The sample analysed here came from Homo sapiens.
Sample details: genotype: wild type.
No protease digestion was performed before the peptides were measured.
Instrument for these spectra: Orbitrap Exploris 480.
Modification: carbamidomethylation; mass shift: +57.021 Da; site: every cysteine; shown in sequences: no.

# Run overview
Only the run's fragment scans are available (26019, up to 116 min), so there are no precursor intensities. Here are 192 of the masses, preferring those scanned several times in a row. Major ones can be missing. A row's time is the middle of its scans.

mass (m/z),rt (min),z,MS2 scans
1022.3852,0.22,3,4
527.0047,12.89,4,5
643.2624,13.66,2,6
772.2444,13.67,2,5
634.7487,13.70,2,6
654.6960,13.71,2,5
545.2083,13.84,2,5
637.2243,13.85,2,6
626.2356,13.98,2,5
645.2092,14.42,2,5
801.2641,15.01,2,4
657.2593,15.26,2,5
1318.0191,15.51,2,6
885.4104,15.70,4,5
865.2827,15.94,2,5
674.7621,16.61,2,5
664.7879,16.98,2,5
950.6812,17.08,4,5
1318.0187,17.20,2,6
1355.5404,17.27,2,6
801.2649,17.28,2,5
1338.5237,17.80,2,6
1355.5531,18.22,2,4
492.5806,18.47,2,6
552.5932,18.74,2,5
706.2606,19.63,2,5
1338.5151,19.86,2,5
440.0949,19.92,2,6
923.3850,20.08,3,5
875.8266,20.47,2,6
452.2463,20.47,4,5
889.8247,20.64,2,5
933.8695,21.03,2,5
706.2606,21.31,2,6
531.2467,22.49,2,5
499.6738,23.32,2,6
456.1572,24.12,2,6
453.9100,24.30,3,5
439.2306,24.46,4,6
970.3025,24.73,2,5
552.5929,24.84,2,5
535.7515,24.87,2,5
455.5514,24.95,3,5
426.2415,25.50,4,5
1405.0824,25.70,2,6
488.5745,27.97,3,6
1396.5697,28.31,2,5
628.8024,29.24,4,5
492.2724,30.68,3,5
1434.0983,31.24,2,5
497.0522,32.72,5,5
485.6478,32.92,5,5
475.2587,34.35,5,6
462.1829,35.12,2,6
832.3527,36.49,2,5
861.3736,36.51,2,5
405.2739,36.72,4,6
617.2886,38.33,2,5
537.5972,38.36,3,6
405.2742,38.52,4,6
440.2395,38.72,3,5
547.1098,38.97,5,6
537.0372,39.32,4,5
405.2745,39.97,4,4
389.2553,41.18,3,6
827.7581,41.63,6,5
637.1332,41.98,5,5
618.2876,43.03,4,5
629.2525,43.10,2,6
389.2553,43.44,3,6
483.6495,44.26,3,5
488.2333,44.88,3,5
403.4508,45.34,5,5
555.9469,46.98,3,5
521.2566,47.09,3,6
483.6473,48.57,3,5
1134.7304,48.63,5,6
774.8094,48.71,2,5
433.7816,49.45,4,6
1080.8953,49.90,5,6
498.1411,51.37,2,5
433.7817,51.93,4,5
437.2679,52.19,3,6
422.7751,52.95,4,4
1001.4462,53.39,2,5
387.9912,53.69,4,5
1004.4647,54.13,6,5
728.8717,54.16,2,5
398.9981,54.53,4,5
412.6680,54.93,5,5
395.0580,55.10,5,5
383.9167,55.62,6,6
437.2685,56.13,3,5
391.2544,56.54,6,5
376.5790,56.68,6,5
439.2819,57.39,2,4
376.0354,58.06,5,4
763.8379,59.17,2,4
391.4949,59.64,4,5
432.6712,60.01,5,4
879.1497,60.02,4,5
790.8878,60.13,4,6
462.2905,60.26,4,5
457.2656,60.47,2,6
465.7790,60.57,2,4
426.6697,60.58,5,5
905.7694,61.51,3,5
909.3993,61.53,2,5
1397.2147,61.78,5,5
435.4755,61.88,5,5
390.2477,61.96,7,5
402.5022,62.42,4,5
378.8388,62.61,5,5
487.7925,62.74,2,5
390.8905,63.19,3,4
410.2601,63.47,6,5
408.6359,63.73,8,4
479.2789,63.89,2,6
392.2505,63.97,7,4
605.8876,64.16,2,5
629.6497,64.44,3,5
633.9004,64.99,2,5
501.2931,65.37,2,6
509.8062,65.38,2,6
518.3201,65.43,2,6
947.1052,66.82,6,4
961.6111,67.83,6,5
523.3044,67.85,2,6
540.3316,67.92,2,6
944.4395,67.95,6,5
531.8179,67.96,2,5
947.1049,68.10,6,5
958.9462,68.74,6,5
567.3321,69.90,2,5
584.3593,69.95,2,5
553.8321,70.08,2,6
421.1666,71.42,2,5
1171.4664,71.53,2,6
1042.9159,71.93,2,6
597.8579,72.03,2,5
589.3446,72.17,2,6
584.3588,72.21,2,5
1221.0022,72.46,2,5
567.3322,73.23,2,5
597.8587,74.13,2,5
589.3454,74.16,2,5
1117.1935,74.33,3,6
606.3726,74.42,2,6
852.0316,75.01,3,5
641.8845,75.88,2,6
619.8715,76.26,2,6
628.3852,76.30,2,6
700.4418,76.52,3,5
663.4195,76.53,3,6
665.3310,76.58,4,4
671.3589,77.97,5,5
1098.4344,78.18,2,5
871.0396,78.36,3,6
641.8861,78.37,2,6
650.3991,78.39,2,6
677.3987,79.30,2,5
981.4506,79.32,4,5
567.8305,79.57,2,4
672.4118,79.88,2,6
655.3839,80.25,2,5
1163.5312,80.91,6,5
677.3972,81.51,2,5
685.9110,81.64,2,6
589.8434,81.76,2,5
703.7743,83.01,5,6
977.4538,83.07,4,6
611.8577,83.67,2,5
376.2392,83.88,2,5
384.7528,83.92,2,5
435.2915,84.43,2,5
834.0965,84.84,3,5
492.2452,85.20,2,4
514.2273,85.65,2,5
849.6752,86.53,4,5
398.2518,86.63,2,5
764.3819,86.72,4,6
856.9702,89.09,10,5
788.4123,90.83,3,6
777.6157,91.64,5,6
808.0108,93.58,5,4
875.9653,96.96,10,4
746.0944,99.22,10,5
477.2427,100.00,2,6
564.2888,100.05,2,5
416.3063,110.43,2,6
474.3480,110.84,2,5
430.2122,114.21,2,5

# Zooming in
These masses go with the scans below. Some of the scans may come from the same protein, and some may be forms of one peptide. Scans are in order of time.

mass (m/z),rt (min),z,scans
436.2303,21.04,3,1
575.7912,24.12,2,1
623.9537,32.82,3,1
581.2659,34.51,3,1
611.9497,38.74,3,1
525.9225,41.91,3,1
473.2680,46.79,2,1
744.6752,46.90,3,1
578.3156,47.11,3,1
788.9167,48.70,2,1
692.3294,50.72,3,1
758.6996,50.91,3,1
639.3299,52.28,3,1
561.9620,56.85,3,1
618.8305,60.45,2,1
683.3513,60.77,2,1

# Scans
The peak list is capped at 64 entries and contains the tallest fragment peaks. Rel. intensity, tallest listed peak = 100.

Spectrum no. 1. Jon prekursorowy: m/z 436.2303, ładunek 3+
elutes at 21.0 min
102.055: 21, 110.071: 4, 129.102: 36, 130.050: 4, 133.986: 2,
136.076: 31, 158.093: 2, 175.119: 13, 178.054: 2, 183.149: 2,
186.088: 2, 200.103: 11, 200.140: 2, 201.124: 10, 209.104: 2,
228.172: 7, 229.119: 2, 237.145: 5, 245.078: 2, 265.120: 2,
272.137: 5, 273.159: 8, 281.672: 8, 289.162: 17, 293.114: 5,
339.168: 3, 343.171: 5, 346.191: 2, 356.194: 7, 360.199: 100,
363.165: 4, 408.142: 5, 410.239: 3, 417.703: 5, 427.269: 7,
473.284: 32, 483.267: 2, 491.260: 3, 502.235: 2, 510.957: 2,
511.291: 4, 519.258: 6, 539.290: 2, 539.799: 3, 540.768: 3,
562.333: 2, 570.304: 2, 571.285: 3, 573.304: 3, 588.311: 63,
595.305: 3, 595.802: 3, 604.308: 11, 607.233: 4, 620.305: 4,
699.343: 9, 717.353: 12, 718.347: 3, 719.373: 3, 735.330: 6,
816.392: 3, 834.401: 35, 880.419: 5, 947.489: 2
Fragment annotation:
m/z 102.055: E immonium
m/z 136.076: Y immonium
m/z 158.093: y1-NH3
m/z 175.119: y1
m/z 186.088: internal AN
m/z 200.103: internal AQ
m/z 200.140: internal KA
m/z 201.124: internal DI-CO
m/z 228.172: b2
m/z 229.119: internal DI
m/z 237.145: y4++
m/z 245.078: internal ED
m/z 265.120: internal YE-CO
m/z 272.137: y2-NH3
m/z 289.162: y2
m/z 293.114: internal YE
m/z 343.171: y3-NH3
m/z 360.199: y3
m/z 363.165: internal AQY
m/z 408.142: internal YED
m/z 410.239: b4-NH3
m/z 417.703: b7++
m/z 427.269: b4
m/z 473.284: y4
m/z 491.260: internal KAQY
m/z 570.304: y5-H2O
m/z 571.285: y5-NH3
m/z 573.304: b5-NH3
m/z 588.311: y5
m/z 595.305: y10-H2O++
m/z 595.802: y10-H2O++ isotope
m/z 604.308: y10++
m/z 699.343: y6-H2O
m/z 717.353: y6
m/z 719.373: b6
m/z 816.392: b7-H2O
m/z 834.401: b7
m/z 880.419: y7
m/z 947.489: b8
Peptide matches: {"VKAQYEDIANR": 0.99}
From: Keratin, type II cytoskeletal 8 (KRT8, P05787) (or a close relative)

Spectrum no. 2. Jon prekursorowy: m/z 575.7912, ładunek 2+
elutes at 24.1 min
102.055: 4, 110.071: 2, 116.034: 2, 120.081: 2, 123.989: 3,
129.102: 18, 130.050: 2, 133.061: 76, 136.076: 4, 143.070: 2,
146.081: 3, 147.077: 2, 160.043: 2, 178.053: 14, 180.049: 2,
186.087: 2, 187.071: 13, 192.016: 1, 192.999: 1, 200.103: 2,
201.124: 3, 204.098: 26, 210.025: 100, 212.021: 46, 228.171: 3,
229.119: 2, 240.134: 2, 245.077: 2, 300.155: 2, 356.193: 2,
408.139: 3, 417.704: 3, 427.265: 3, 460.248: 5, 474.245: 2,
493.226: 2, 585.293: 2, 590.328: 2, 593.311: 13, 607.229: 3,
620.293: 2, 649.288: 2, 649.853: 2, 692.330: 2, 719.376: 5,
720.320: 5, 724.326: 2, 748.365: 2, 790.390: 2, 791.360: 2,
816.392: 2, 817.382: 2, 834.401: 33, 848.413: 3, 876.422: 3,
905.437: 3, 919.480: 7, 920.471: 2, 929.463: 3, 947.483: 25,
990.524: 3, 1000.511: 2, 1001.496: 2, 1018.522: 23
Compared with scan 1, the neutral mass is about 156.10 Da lighter. The peaks in common include scan 1's b2, b4, b6, b7, b7++ and b8. Shifted by that mass: that scan's y2 to 133.061 (y1 here), y3 to 204.098 (y2 here).
Fragment annotation:
m/z 102.055: E immonium
m/z 116.034: y1-NH3
m/z 133.061: y1
m/z 136.076: Y immonium
m/z 186.087: y2-H2O
m/z 187.071: y2-NH3
m/z 200.103: internal AQ
m/z 201.124: internal DI-CO
m/z 204.098: y2
m/z 228.171: b2
m/z 229.119: internal DI
m/z 245.077: internal ED
m/z 300.155: y3-NH3
m/z 408.139: internal YED
m/z 417.704: b7++
m/z 427.265: b4
m/z 474.245: b8++
m/z 590.328: b5
m/z 719.376: b6
m/z 816.392: b7-H2O
m/z 834.401: b7
m/z 947.483: b8
m/z 990.524: a9
m/z 1000.511: b9-H2O
m/z 1001.496: b9-NH3
m/z 1018.522: b9
Peptide matches: {"VKAQYEDIAN": 0.99}
From: Keratin, type II cytoskeletal 8 (KRT8, P05787) (or a close relative)

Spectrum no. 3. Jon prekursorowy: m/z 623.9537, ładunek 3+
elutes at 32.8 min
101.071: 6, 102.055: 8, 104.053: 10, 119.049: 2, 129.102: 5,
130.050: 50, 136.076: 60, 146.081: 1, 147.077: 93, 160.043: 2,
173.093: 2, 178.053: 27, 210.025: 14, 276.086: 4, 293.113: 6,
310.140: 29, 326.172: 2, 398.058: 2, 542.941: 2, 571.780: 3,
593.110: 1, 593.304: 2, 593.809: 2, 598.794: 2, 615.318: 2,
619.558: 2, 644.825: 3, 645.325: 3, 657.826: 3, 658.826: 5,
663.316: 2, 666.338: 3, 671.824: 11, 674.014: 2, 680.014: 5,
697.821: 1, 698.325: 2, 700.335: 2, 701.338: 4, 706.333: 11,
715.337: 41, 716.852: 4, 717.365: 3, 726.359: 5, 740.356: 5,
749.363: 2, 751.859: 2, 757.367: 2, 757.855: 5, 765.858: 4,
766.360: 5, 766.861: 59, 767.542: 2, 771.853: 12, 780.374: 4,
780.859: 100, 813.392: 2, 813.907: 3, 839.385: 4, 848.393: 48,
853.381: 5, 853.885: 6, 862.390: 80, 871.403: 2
Fragment annotation:
m/z 101.071: Q immonium
m/z 102.055: a1
m/z 104.053: M immonium
m/z 130.050: y1-NH3
m/z 136.076: Y immonium
m/z 147.077: y1
m/z 293.113: y2-NH3
m/z 310.140: y2
m/z 571.780: b10++
m/z 671.824: b12++
m/z 706.333: b13-H2O++
m/z 715.337: b13++
m/z 771.853: b14-H2O++
m/z 780.859: b14++
m/z 813.392: y14++
m/z 853.381: b15-H2O++
m/z 853.885: b15-H2O++ isotope
m/z 862.390: b15++
Peptide matches: {"EDIANRSRAEAESMYQ": 0.90}
From: Keratin, type II cytoskeletal 8 (KRT8, P05787) (or a close relative)

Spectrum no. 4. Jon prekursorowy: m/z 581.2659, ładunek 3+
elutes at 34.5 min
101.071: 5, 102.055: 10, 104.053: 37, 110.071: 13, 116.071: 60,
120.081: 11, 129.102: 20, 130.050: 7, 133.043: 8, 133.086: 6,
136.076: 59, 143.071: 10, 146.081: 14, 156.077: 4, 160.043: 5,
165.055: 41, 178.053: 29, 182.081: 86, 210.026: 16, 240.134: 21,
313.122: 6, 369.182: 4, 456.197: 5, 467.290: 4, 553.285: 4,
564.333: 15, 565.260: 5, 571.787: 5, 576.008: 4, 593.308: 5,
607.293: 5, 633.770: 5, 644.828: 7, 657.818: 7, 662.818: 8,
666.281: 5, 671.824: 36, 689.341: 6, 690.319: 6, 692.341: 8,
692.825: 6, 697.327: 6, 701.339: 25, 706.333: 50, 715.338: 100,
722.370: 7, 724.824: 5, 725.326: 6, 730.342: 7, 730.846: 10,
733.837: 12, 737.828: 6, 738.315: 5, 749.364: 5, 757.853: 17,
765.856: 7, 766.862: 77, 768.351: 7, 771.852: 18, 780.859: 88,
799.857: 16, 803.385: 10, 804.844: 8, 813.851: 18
Compared with scan 3, the neutral mass is about 128.06 Da lighter. Shared peaks include scan 3's b10++, b12++, b13++ and b14++. Shifted by that mass, divided by the ion's charge: that scan's y2 to 182.081 (y1 here), y14++ to 749.364 (y13++ here).
Fragment annotation:
m/z 102.055: a1
m/z 104.053: M immonium
m/z 136.076: Y immonium
m/z 182.081: y1
m/z 313.122: y2
m/z 571.787: b10++
m/z 607.293: b11++
m/z 662.818: b12-H2O++
m/z 671.824: b12++
m/z 692.825: y12++
m/z 706.333: b13-H2O++
m/z 715.338: b13++
m/z 749.364: y13++
m/z 771.852: b14-H2O++
m/z 780.859: b14++
Peptide matches: {"EDIANRSRAEAESMY": 0.99}
From: Keratin, type II cytoskeletal 8 (KRT8, P05787) (or a close relative)

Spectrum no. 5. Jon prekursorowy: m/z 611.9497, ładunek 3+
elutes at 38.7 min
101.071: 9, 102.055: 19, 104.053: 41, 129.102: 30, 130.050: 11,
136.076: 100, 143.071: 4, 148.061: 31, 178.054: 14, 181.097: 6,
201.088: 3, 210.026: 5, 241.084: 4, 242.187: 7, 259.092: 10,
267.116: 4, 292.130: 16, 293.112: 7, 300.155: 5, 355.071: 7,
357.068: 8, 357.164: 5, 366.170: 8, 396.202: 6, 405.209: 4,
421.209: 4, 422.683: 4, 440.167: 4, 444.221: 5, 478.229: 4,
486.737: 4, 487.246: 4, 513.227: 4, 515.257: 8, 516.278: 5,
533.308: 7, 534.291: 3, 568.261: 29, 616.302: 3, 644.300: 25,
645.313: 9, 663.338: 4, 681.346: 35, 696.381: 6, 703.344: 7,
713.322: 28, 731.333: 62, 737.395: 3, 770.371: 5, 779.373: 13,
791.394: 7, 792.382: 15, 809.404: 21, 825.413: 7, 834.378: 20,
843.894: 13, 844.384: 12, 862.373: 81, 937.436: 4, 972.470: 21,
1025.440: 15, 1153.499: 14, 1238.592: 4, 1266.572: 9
Fragment annotation:
m/z 101.071: Q immonium
m/z 102.055: E immonium
m/z 104.053: M immonium
m/z 130.050: y1-H2O
m/z 136.076: Y immonium
m/z 148.061: y1
m/z 201.088: internal AE
m/z 242.187: internal IK
m/z 259.092: y2-H2O
m/z 292.130: internal YQ
m/z 293.112: internal YE
m/z 357.164: b7-H2O++
m/z 366.170: b7++
m/z 396.202: y6-H2O++
m/z 405.209: y6++
m/z 421.209: internal KYE
m/z 422.683: b8-H2O++
m/z 440.167: y3
m/z 444.221: b4
m/z 478.229: y7-NH3++
m/z 486.737: y7++
m/z 513.227: b9++
m/z 515.257: b5
m/z 533.308: internal YQIK
m/z 534.291: internal IKYE
m/z 568.261: y4
m/z 616.302: a6
m/z 644.300: b6
m/z 663.338: y5-H2O
m/z 681.346: y5
m/z 713.322: b7-H2O
m/z 731.333: b7
m/z 770.371: b13-H2O++
m/z 779.373: b13++
m/z 791.394: y6-H2O
m/z 792.382: y6-NH3
m/z 809.404: y6
m/z 834.378: a8
m/z 843.894: b14++
m/z 862.373: b8
m/z 972.470: y7
m/z 1025.440: b9
m/z 1153.499: b10
m/z 1238.592: a11
m/z 1266.572: b11
Peptide matches: {"SRAEAESMYQIKYEE": 0.99}
From: Keratin, type II cytoskeletal 8 (KRT8, P05787) (or a close relative)

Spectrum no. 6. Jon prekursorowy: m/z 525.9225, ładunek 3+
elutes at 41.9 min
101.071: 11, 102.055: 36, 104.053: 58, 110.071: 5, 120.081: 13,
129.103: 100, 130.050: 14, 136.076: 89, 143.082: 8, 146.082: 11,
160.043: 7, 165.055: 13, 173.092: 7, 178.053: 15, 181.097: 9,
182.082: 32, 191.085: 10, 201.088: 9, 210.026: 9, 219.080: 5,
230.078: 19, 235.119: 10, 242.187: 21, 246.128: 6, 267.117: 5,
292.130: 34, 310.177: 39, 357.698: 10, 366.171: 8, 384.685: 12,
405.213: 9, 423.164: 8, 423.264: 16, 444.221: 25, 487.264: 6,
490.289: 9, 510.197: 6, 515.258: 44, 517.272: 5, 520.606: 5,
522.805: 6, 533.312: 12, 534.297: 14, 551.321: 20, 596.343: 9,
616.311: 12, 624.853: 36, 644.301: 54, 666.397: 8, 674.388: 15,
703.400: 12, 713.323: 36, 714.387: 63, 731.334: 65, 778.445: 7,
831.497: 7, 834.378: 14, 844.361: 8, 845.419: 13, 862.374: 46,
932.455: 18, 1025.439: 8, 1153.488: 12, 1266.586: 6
Relative to scan 5, the neutral mass is about 258.08 Da lighter. Recurring here: that scan's b5, b6, b7, b7++, b8, b9, b10 and b11. Moved by the same mass: scan 5's y3 to 182.082 (y1 here), y4 to 310.177 (y2 here), y5 to 423.264 (y3 here), y6 to 551.321 (y4 here), y7 to 714.387 (y5 here).
Fragment annotation:
m/z 101.071: Q immonium
m/z 102.055: E immonium
m/z 104.053: M immonium
m/z 136.076: Y immonium
m/z 173.092: internal AE-CO
m/z 182.082: y1
m/z 191.085: internal SM-CO
m/z 201.088: internal AE
m/z 219.080: internal SM
m/z 242.187: internal IK
m/z 292.130: internal YQ
m/z 310.177: y2
m/z 357.698: y5++
m/z 366.171: b7++
m/z 405.213: internal YQI
m/z 423.264: y3
m/z 444.221: b4
m/z 487.264: a5
m/z 515.258: b5
m/z 533.312: y4-H2O
m/z 534.297: y4-NH3
m/z 551.321: y4
m/z 644.301: b6
m/z 713.323: b7-H2O
m/z 714.387: y5
m/z 731.334: b7
m/z 834.378: a8
m/z 844.361: b8-H2O
m/z 845.419: y6
m/z 862.374: b8
m/z 932.455: y7
m/z 1025.439: b9
m/z 1153.488: b10
m/z 1266.586: b11
Peptide matches: {"SRAEAESMYQIKY": 0.99}
From: Keratin, type II cytoskeletal 8 (KRT8, P05787) (or a close relative)

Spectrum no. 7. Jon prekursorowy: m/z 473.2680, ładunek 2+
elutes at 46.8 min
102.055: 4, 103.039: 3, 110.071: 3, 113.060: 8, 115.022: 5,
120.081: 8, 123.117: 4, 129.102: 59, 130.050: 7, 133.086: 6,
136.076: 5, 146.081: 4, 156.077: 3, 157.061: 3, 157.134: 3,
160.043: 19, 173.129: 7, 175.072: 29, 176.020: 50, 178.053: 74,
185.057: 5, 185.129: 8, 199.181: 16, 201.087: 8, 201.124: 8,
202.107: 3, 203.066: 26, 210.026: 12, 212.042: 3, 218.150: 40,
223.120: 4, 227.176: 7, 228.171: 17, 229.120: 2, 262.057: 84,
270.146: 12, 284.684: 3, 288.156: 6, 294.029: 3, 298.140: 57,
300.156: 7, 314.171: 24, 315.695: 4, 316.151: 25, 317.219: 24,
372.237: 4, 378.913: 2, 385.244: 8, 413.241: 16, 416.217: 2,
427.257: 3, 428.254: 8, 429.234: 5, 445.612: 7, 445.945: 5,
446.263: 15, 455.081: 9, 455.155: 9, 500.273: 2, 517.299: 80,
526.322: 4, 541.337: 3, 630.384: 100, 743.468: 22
Fragment annotation:
m/z 102.055: E immonium
m/z 157.134: internal IA-CO
m/z 175.072: a2
m/z 185.057: b2-H2O
m/z 185.129: internal IA
m/z 199.181: internal II-CO
m/z 201.087: internal AE
m/z 201.124: y2-NH3
m/z 203.066: b2
m/z 218.150: y2
m/z 227.176: internal II
m/z 228.171: internal VK
m/z 229.120: internal EV
m/z 288.156: a3
m/z 298.140: b3-H2O
m/z 300.156: internal AEV
m/z 314.171: internal IAE
m/z 315.695: y6++
m/z 316.151: b3
m/z 317.219: y3
m/z 372.237: y7++
m/z 385.244: internal SIIA
m/z 413.241: internal IAEV
m/z 427.257: internal IIAE
m/z 428.254: y4-H2O
m/z 429.234: b4
m/z 446.263: y4
m/z 500.273: b5
m/z 517.299: y5
m/z 630.384: y6
m/z 743.468: y7
Peptide matches: {"DSIIAEVKA": 0.99}
From: Keratin, type II cytoskeletal 8 (KRT8, P05787) (or a close relative)

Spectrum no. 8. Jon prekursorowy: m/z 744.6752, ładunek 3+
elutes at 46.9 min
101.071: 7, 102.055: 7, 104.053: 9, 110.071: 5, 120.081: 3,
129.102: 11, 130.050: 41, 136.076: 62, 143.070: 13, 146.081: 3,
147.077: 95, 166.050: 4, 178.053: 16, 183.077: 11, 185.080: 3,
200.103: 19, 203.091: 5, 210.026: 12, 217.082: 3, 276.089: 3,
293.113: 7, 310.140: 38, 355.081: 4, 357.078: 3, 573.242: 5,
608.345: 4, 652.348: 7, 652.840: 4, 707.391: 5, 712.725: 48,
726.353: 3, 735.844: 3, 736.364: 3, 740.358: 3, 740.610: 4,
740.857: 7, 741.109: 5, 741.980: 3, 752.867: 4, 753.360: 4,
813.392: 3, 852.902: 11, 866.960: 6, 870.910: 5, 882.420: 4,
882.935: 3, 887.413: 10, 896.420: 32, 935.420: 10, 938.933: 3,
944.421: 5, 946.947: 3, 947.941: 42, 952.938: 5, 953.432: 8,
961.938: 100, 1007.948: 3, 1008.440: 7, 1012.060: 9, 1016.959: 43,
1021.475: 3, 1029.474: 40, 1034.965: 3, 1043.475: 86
Relative to scan 3, this peptide measures about 362.16 Da heavier. Shared peaks include that scan's y1, y2 and y14++. Shifted by that mass, divided by the ion's charge: that scan's b10++ to 752.867 (b13++ here), b12++ to 852.902 (b15++ here), b13++ to 896.420 (b16++ here), b14++ to 961.938 (b17++ here), b15++ to 1043.475 (b18++ here).
Fragment annotation:
m/z 101.071: Q immonium
m/z 102.055: E immonium
m/z 104.053: M immonium
m/z 130.050: y1-NH3
m/z 136.076: Y immonium
m/z 147.077: y1
m/z 183.077: b2-NH3
m/z 200.103: b2
m/z 217.082: internal ES
m/z 293.113: y2-NH3
m/z 310.140: y2
m/z 752.867: b13++
m/z 813.392: y14++
m/z 852.902: b15++
m/z 870.910: y15++
m/z 887.413: b16-H2O++
m/z 896.420: b16++
m/z 935.420: y16++
m/z 952.938: b17-H2O++
m/z 953.432: b17-NH3++
m/z 961.938: b17++
m/z 1007.948: y17-H2O++
m/z 1008.440: y17-NH3++
m/z 1016.959: y17++
m/z 1034.965: b18-NH3++
m/z 1043.475: b18++
Peptide matches: {"AQYEDIANRSRAEAESMYQ": 0.99}
From: Keratin, type II cytoskeletal 8 (KRT8, P05787) (or a close relative)

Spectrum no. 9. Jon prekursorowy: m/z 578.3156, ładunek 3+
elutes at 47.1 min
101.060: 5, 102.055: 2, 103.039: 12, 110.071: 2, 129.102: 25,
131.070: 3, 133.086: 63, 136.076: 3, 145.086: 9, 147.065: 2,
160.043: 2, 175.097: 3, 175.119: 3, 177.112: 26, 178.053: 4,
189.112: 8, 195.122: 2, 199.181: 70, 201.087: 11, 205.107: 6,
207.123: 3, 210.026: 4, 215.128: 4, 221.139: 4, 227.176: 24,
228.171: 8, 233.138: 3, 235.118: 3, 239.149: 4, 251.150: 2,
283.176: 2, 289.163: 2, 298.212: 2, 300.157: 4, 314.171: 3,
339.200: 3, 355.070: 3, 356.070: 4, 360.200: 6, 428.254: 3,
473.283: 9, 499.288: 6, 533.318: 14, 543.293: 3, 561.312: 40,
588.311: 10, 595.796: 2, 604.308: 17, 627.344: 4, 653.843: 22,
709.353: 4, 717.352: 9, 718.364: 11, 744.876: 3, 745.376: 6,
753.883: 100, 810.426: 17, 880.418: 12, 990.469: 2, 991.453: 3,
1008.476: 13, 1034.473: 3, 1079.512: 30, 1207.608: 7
Against scan 1, the neutral mass is about 426.26 Da heavier. Recurring here: scan 1's y1, y2, y3, y4, y5, y6, y7 and y10++.
Fragment annotation:
m/z 102.055: E immonium
m/z 136.076: Y immonium
m/z 145.086: y2++
m/z 175.119: y1
m/z 199.181: a2
m/z 201.087: internal AE
m/z 227.176: b2
m/z 228.171: internal VK
m/z 289.163: y2
m/z 298.212: b3
m/z 300.157: internal AEV
m/z 314.171: internal IAE
m/z 360.200: y3
m/z 428.254: internal AEVK
m/z 473.283: y4
m/z 588.311: y5
m/z 595.796: y10-NH3++
m/z 604.308: y10++
m/z 653.843: y11++
m/z 709.353: y12-H2O++
m/z 717.352: y6
m/z 718.364: y12++
m/z 744.876: y13-H2O++
m/z 745.376: y13-NH3++
m/z 753.883: y13++
m/z 810.426: y14++
m/z 880.418: y7
m/z 990.469: y8-H2O
m/z 991.453: y8-NH3
m/z 1008.476: y8
m/z 1079.512: y9
m/z 1207.608: y10
Peptide matches: {"IIAEVKAQYEDIANR": 0.99}
From: Keratin, type II cytoskeletal 8 (KRT8, P05787) (or a close relative)

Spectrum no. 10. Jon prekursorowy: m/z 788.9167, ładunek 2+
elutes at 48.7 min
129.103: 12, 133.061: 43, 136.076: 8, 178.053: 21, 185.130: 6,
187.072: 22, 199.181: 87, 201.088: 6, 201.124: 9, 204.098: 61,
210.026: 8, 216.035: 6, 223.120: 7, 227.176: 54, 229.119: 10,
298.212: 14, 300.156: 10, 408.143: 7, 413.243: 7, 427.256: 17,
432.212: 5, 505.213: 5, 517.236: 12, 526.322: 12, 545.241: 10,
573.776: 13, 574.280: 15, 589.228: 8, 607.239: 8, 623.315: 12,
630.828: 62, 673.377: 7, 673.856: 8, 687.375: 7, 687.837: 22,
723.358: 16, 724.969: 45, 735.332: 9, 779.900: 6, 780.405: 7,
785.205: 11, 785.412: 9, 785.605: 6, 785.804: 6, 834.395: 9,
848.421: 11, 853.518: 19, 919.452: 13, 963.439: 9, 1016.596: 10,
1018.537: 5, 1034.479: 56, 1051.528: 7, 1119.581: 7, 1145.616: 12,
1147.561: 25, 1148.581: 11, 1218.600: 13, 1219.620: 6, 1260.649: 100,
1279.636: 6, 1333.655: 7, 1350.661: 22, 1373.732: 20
Relative to scan 9, the neutral mass is about 156.11 Da lighter. Shared peaks include scan 9's b2 and b3. Moved by the same mass: that scan's y2 to 133.061 (y1 here), y3 to 204.098 (y2 here), y5 to 432.212 (y4 here).
Fragment annotation:
m/z 133.061: y1
m/z 136.076: Y immonium
m/z 185.130: internal IA
m/z 187.072: y2-NH3
m/z 199.181: a2
m/z 201.088: internal AE
m/z 201.124: internal EV-CO
m/z 204.098: y2
m/z 227.176: b2
m/z 229.119: internal EV
m/z 298.212: b3
m/z 300.156: y3-NH3
m/z 408.143: internal YED
m/z 413.243: internal IAEV
m/z 427.256: b4
m/z 432.212: y4
m/z 526.322: b5
m/z 630.828: b11++
m/z 687.375: b12++
m/z 723.358: y13-H2O++
m/z 779.900: precursor-H2O++
m/z 780.405: precursor-NH3++
m/z 853.518: b8
m/z 1034.479: y9-NH3
m/z 1145.616: b10
m/z 1260.649: b11
m/z 1279.636: y11
m/z 1350.661: y12
m/z 1373.732: b12
Peptide matches: {"IIAEVKAQYEDIAN": 0.99}
From: Keratin, type II cytoskeletal 8 (KRT8, P05787) (or a close relative)

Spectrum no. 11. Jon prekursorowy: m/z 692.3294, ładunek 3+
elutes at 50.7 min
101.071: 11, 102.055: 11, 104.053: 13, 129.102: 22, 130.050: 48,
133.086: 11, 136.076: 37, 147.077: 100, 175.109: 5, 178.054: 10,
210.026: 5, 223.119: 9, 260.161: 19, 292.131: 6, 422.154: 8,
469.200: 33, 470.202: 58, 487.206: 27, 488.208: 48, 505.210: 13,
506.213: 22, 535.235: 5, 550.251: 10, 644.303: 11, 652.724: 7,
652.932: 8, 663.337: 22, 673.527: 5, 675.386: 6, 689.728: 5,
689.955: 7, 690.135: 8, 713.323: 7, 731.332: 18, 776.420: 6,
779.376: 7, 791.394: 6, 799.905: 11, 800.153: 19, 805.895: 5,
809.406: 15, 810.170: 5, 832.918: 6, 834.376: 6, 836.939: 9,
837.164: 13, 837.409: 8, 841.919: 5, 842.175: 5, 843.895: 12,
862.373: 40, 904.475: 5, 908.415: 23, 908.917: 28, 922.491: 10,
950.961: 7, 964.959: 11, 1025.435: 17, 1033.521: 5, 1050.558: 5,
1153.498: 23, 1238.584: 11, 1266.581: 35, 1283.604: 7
Relative to scan 5, this peptide measures about 241.14 Da heavier. The peaks in common include that scan's b6, b7, b8, b9, b10, b11, b13++ and b14++. Moved by the same mass: that scan's y4 to 809.406 (y6 here), y5 to 922.491 (y7 here), y6 to 1050.558 (y8 here).
Fragment annotation:
m/z 101.071: Q immonium
m/z 102.055: E immonium
m/z 104.053: M immonium
m/z 130.050: y1-NH3
m/z 136.076: Y immonium
m/z 147.077: y1
m/z 260.161: y2
m/z 292.131: internal YQ
m/z 422.154: internal YEE
m/z 550.251: internal KYEE
m/z 644.303: b6
m/z 713.323: b7-H2O
m/z 731.332: b7
m/z 779.376: b13++
m/z 791.394: y6-H2O
m/z 809.406: y6
m/z 834.376: a8
m/z 843.895: b14++
m/z 862.373: b8
m/z 904.475: y7-H2O
m/z 908.415: b15++
m/z 908.917: b15++ isotope
m/z 922.491: y7
m/z 964.959: b16++
m/z 1025.435: b9
m/z 1033.521: y8-NH3
m/z 1050.558: y8
m/z 1153.498: b10
m/z 1238.584: a11
m/z 1266.581: b11
Peptide matches: {"SRAEAESMYQIKYEELQ": 0.99}
From: Keratin, type II cytoskeletal 8 (KRT8, P05787) (or a close relative)

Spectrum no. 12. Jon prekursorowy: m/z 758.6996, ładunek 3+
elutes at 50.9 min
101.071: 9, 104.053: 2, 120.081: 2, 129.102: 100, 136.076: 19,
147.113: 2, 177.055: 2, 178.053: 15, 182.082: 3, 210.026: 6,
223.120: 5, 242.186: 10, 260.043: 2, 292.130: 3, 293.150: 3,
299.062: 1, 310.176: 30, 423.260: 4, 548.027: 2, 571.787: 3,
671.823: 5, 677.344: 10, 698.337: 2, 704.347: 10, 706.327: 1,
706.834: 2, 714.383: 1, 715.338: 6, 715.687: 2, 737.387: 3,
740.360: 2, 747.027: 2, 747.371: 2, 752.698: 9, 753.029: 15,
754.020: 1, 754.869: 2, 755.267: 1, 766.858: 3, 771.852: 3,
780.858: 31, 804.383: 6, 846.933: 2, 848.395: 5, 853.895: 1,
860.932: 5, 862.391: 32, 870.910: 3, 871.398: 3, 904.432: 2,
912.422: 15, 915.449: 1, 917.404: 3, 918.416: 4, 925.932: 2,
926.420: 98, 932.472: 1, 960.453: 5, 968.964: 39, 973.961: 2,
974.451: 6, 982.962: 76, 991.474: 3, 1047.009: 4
Against scan 3, this peptide measures about 404.24 Da heavier. Recurring here: that scan's b10++, b12++, b13++, b14++ and b15++. Shifted by that mass: scan 3's y2 to 714.383 (y5 here).
Fragment annotation:
m/z 101.071: Q immonium
m/z 104.053: M immonium
m/z 136.076: Y immonium
m/z 182.082: y1
m/z 242.186: internal IK
m/z 292.130: internal YQ
m/z 293.150: y2-NH3
m/z 310.176: y2
m/z 423.260: y3
m/z 571.787: b10++
m/z 671.823: b12++
m/z 677.344: y17+++
m/z 706.327: b13-H2O++
m/z 706.834: b13-H2O++ isotope
m/z 714.383: y5
m/z 715.338: b13++
m/z 715.687: y18+++
m/z 752.698: precursor-H2O+++
m/z 753.029: precursor-NH3+++
m/z 771.852: b14-H2O++
m/z 780.858: b14++
m/z 862.391: b15++
m/z 926.420: b16++
m/z 973.961: b17-H2O++
m/z 974.451: b17-NH3++
m/z 982.962: b17++
m/z 1047.009: b18++
Peptide matches: {"EDIANRSRAEAESMYQIKY": 0.90}
From: Keratin, type II cytoskeletal 8 (KRT8, P05787) (or a close relative)

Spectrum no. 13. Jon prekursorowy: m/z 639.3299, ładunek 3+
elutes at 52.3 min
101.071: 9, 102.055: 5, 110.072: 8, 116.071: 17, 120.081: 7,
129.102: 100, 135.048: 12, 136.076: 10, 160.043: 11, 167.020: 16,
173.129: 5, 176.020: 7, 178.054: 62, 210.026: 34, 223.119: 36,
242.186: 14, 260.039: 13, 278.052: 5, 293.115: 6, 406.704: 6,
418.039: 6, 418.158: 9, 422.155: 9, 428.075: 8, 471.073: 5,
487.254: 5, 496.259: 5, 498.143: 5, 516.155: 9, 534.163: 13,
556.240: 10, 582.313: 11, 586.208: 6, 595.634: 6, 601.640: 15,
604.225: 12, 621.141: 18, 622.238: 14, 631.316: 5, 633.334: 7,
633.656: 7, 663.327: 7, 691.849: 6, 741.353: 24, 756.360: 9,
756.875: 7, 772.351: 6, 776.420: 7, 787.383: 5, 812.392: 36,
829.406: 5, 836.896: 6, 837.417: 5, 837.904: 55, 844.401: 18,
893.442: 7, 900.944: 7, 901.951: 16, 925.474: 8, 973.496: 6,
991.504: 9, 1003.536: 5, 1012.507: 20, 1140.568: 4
Fragment annotation:
m/z 101.071: Q immonium
m/z 102.055: E immonium
m/z 110.072: H immonium
m/z 136.076: Y immonium
m/z 242.186: b2
m/z 406.704: y8++
m/z 422.155: internal YEE
m/z 487.254: b8-H2O++
m/z 496.259: b8++
m/z 556.240: y5
m/z 601.640: y16+++
m/z 633.334: precursor-H2O+++
m/z 633.656: precursor-NH3+++
m/z 691.849: y13++
m/z 741.353: y7
m/z 776.420: b6
m/z 812.392: y8
m/z 837.904: y15++
m/z 893.442: y16-NH3++
m/z 901.951: y16++
m/z 925.474: y9
m/z 973.496: b8-H2O
m/z 991.504: b8
m/z 1012.507: y10
m/z 1140.568: y11
Peptide matches: {"IKYEELQSLAGKHGDDL": 0.99}
From: Keratin, type II cytoskeletal 8 (KRT8, P05787) (or a close relative)

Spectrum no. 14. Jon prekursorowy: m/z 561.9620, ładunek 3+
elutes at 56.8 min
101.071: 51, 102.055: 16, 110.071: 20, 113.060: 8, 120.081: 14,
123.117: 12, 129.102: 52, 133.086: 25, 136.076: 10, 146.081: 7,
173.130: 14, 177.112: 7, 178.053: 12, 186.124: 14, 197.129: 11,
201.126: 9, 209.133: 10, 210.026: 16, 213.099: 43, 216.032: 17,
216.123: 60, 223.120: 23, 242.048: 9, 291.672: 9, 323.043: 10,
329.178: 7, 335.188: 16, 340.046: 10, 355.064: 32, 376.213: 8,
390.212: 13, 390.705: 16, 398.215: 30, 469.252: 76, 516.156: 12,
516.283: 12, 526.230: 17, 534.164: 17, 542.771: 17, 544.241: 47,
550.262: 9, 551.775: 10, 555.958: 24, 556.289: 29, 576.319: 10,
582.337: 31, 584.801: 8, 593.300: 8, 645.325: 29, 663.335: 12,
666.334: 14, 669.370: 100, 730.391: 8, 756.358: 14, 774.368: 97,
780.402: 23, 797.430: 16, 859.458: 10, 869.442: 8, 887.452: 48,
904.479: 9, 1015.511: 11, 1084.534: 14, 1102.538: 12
Fragment annotation:
m/z 101.071: Q immonium
m/z 102.055: E immonium
m/z 110.071: H immonium
m/z 136.076: Y immonium
m/z 173.130: internal SL-CO
m/z 177.112: b3++
m/z 186.124: internal GK
m/z 197.129: a2
m/z 201.126: internal SL
m/z 213.099: y2
m/z 291.672: y6++
m/z 335.188: y7++
m/z 390.212: y8-H2O++
m/z 390.705: y8-NH3++
m/z 398.215: y4
m/z 469.252: y5
m/z 516.283: b4
m/z 542.771: b9-H2O++
m/z 551.775: b9++
m/z 555.958: precursor-H2O+++
m/z 556.289: precursor-NH3+++
m/z 582.337: y6
m/z 584.801: y11++
m/z 645.325: b5
m/z 663.335: b12-H2O++
m/z 666.334: y12++
m/z 669.370: y7
m/z 756.358: b6-H2O
m/z 774.368: b6
m/z 780.402: y8-NH3
m/z 797.430: y8
m/z 859.458: a7
m/z 869.442: b7-H2O
m/z 887.452: b7
m/z 1015.511: b8
m/z 1084.534: b9-H2O
m/z 1102.538: b9
Peptide matches: {"[-17.0265]-QIKYEELQSLAGKHG": 0.99}
From: Keratin, type II cytoskeletal 8 (KRT8, P05787) (or a close relative)

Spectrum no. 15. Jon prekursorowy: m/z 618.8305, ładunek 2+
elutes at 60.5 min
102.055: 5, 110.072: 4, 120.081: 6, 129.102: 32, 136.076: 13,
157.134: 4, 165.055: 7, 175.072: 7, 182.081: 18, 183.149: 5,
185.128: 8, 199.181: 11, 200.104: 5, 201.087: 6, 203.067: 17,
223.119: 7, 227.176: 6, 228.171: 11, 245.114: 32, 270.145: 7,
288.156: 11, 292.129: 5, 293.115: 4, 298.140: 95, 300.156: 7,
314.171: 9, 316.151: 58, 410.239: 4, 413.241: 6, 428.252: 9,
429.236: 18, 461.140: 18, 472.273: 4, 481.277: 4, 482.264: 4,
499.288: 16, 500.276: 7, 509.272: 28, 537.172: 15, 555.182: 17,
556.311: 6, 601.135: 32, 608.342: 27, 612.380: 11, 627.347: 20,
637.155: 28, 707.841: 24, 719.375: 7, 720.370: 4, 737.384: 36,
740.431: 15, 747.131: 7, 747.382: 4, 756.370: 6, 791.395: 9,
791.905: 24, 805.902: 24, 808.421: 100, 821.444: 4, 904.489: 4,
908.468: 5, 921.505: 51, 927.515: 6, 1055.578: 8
Compared with scan 7, the neutral mass is about 291.13 Da heavier. Shared peaks include that scan's b2, b3, b4 and b5. Shifted by that mass: that scan's y2 to 509.272 (y4 here), y3 to 608.342 (y5 here), y4 to 737.384 (y6 here), y5 to 808.421 (y7 here), y6 to 921.505 (y8 here).
Fragment annotation:
m/z 102.055: E immonium
m/z 136.076: Y immonium
m/z 157.134: internal IA-CO
m/z 175.072: a2
m/z 182.081: y1
m/z 185.128: internal IA
m/z 199.181: internal II-CO
m/z 200.104: internal AQ
m/z 201.087: internal AE
m/z 203.067: b2
m/z 227.176: internal II
m/z 228.171: internal VK
m/z 288.156: a3
m/z 292.129: y2-H2O
m/z 293.115: y2-NH3
m/z 298.140: b3-H2O
m/z 300.156: internal AEV
m/z 314.171: internal IAE
m/z 316.151: b3
m/z 413.241: internal IAEV
m/z 428.252: internal AEVK
m/z 429.236: b4
m/z 482.264: b5-H2O
m/z 500.276: b5
m/z 509.272: y4
m/z 608.342: y5
m/z 719.375: y6-H2O
m/z 737.384: y6
m/z 791.395: y7-NH3
m/z 808.421: y7
m/z 921.505: y8
m/z 927.515: b9
m/z 1055.578: b10
Peptide matches: {"DSIIAEVKAQY": 0.99}
From: Keratin, type II cytoskeletal 8 (KRT8, P05787) (or a close relative)

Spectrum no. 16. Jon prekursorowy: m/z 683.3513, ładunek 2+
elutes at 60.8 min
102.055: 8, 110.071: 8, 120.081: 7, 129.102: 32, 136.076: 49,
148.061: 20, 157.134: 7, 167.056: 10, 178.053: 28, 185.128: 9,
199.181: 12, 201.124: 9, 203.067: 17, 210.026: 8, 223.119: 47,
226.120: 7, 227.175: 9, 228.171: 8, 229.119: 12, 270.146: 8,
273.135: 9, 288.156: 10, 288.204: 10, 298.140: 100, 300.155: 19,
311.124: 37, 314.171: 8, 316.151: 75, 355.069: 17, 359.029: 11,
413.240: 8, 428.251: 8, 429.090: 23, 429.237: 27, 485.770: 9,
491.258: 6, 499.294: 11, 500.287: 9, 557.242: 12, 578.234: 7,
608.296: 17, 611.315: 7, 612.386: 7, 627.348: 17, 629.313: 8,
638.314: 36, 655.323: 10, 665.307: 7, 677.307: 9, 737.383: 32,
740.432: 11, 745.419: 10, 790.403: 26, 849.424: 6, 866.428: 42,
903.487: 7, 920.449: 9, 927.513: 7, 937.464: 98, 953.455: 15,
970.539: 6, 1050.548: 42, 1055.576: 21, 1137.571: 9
Against scan 15, the neutral mass is about 129.04 Da heavier. The peaks in common include scan 15's b2, b3, b4, b9 and b10. Shifted by that mass: scan 15's b5 to 629.313 (b6 here), y1 to 311.124 (y2 here), y4 to 638.314 (y5 here), y5 to 737.383 (y6 here), y6 to 866.428 (y7 here).
Fragment annotation:
m/z 102.055: E immonium
m/z 136.076: Y immonium
m/z 148.061: y1
m/z 157.134: internal IA-CO
m/z 185.128: internal IA
m/z 199.181: internal II-CO
m/z 201.124: internal SI
m/z 203.067: b2
m/z 227.175: internal II
m/z 228.171: internal VK
m/z 229.119: internal EV
m/z 288.156: a3
m/z 298.140: b3-H2O
m/z 300.155: internal AEV
m/z 311.124: y2
m/z 314.171: internal IAE
m/z 316.151: b3
m/z 413.240: internal IAEV
m/z 428.251: internal AEVK
m/z 429.237: b4
m/z 491.258: internal KAQY
m/z 629.313: b6
m/z 638.314: y5
m/z 737.383: y6
m/z 866.428: y7
m/z 927.513: b9
m/z 937.464: y8
m/z 1050.548: y9
m/z 1055.576: b10
Peptide matches: {"DSIIAEVKAQYE": 0.99}
From: Keratin, type II cytoskeletal 8 (KRT8, P05787) (or a close relative)

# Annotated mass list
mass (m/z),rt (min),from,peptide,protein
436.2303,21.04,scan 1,VKAQYEDIANR,KRT8 (or a close relative)
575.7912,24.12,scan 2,VKAQYEDIAN,KRT8 (or a close relative)
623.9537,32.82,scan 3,EDIANRSRAEAESMYQ,KRT8 (or a close relative)
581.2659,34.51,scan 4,EDIANRSRAEAESMY,KRT8 (or a close relative)
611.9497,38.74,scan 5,SRAEAESMYQIKYEE,KRT8 (or a close relative)
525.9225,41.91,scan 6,SRAEAESMYQIKY,KRT8 (or a close relative)
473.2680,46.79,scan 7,DSIIAEVKA,KRT8 (or a close relative)
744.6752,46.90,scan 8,AQYEDIANRSRAEAESMYQ,KRT8 (or a close relative)
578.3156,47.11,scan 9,IIAEVKAQYEDIANR,KRT8 (or a close relative)
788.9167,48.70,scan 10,IIAEVKAQYEDIAN,KRT8 (or a close relative)
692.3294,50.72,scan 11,SRAEAESMYQIKYEELQ,KRT8 (or a close relative)
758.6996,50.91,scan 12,EDIANRSRAEAESMYQIKY,KRT8 (or a close relative)
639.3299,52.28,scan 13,IKYEELQSLAGKHGDDL,KRT8 (or a close relative)
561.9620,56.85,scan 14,[-17.0265]-QIKYEELQSLAGKHG,KRT8 (or a close relative)
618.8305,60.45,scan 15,DSIIAEVKAQY,KRT8 (or a close relative)
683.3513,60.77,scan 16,DSIIAEVKAQYE,KRT8 (or a close relative)

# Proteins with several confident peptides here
- Scans 1, 2, 3, 4, 5, 6, 7, 8, 9, 10, 11, 12, 13, 14, 15 and 16: 16 peptides of Keratin, type II cytoskeletal 8 (KRT8, P05787). These scans cover residues 257-300 of its 483 residues. 7 of the peptides could also come from a close relative.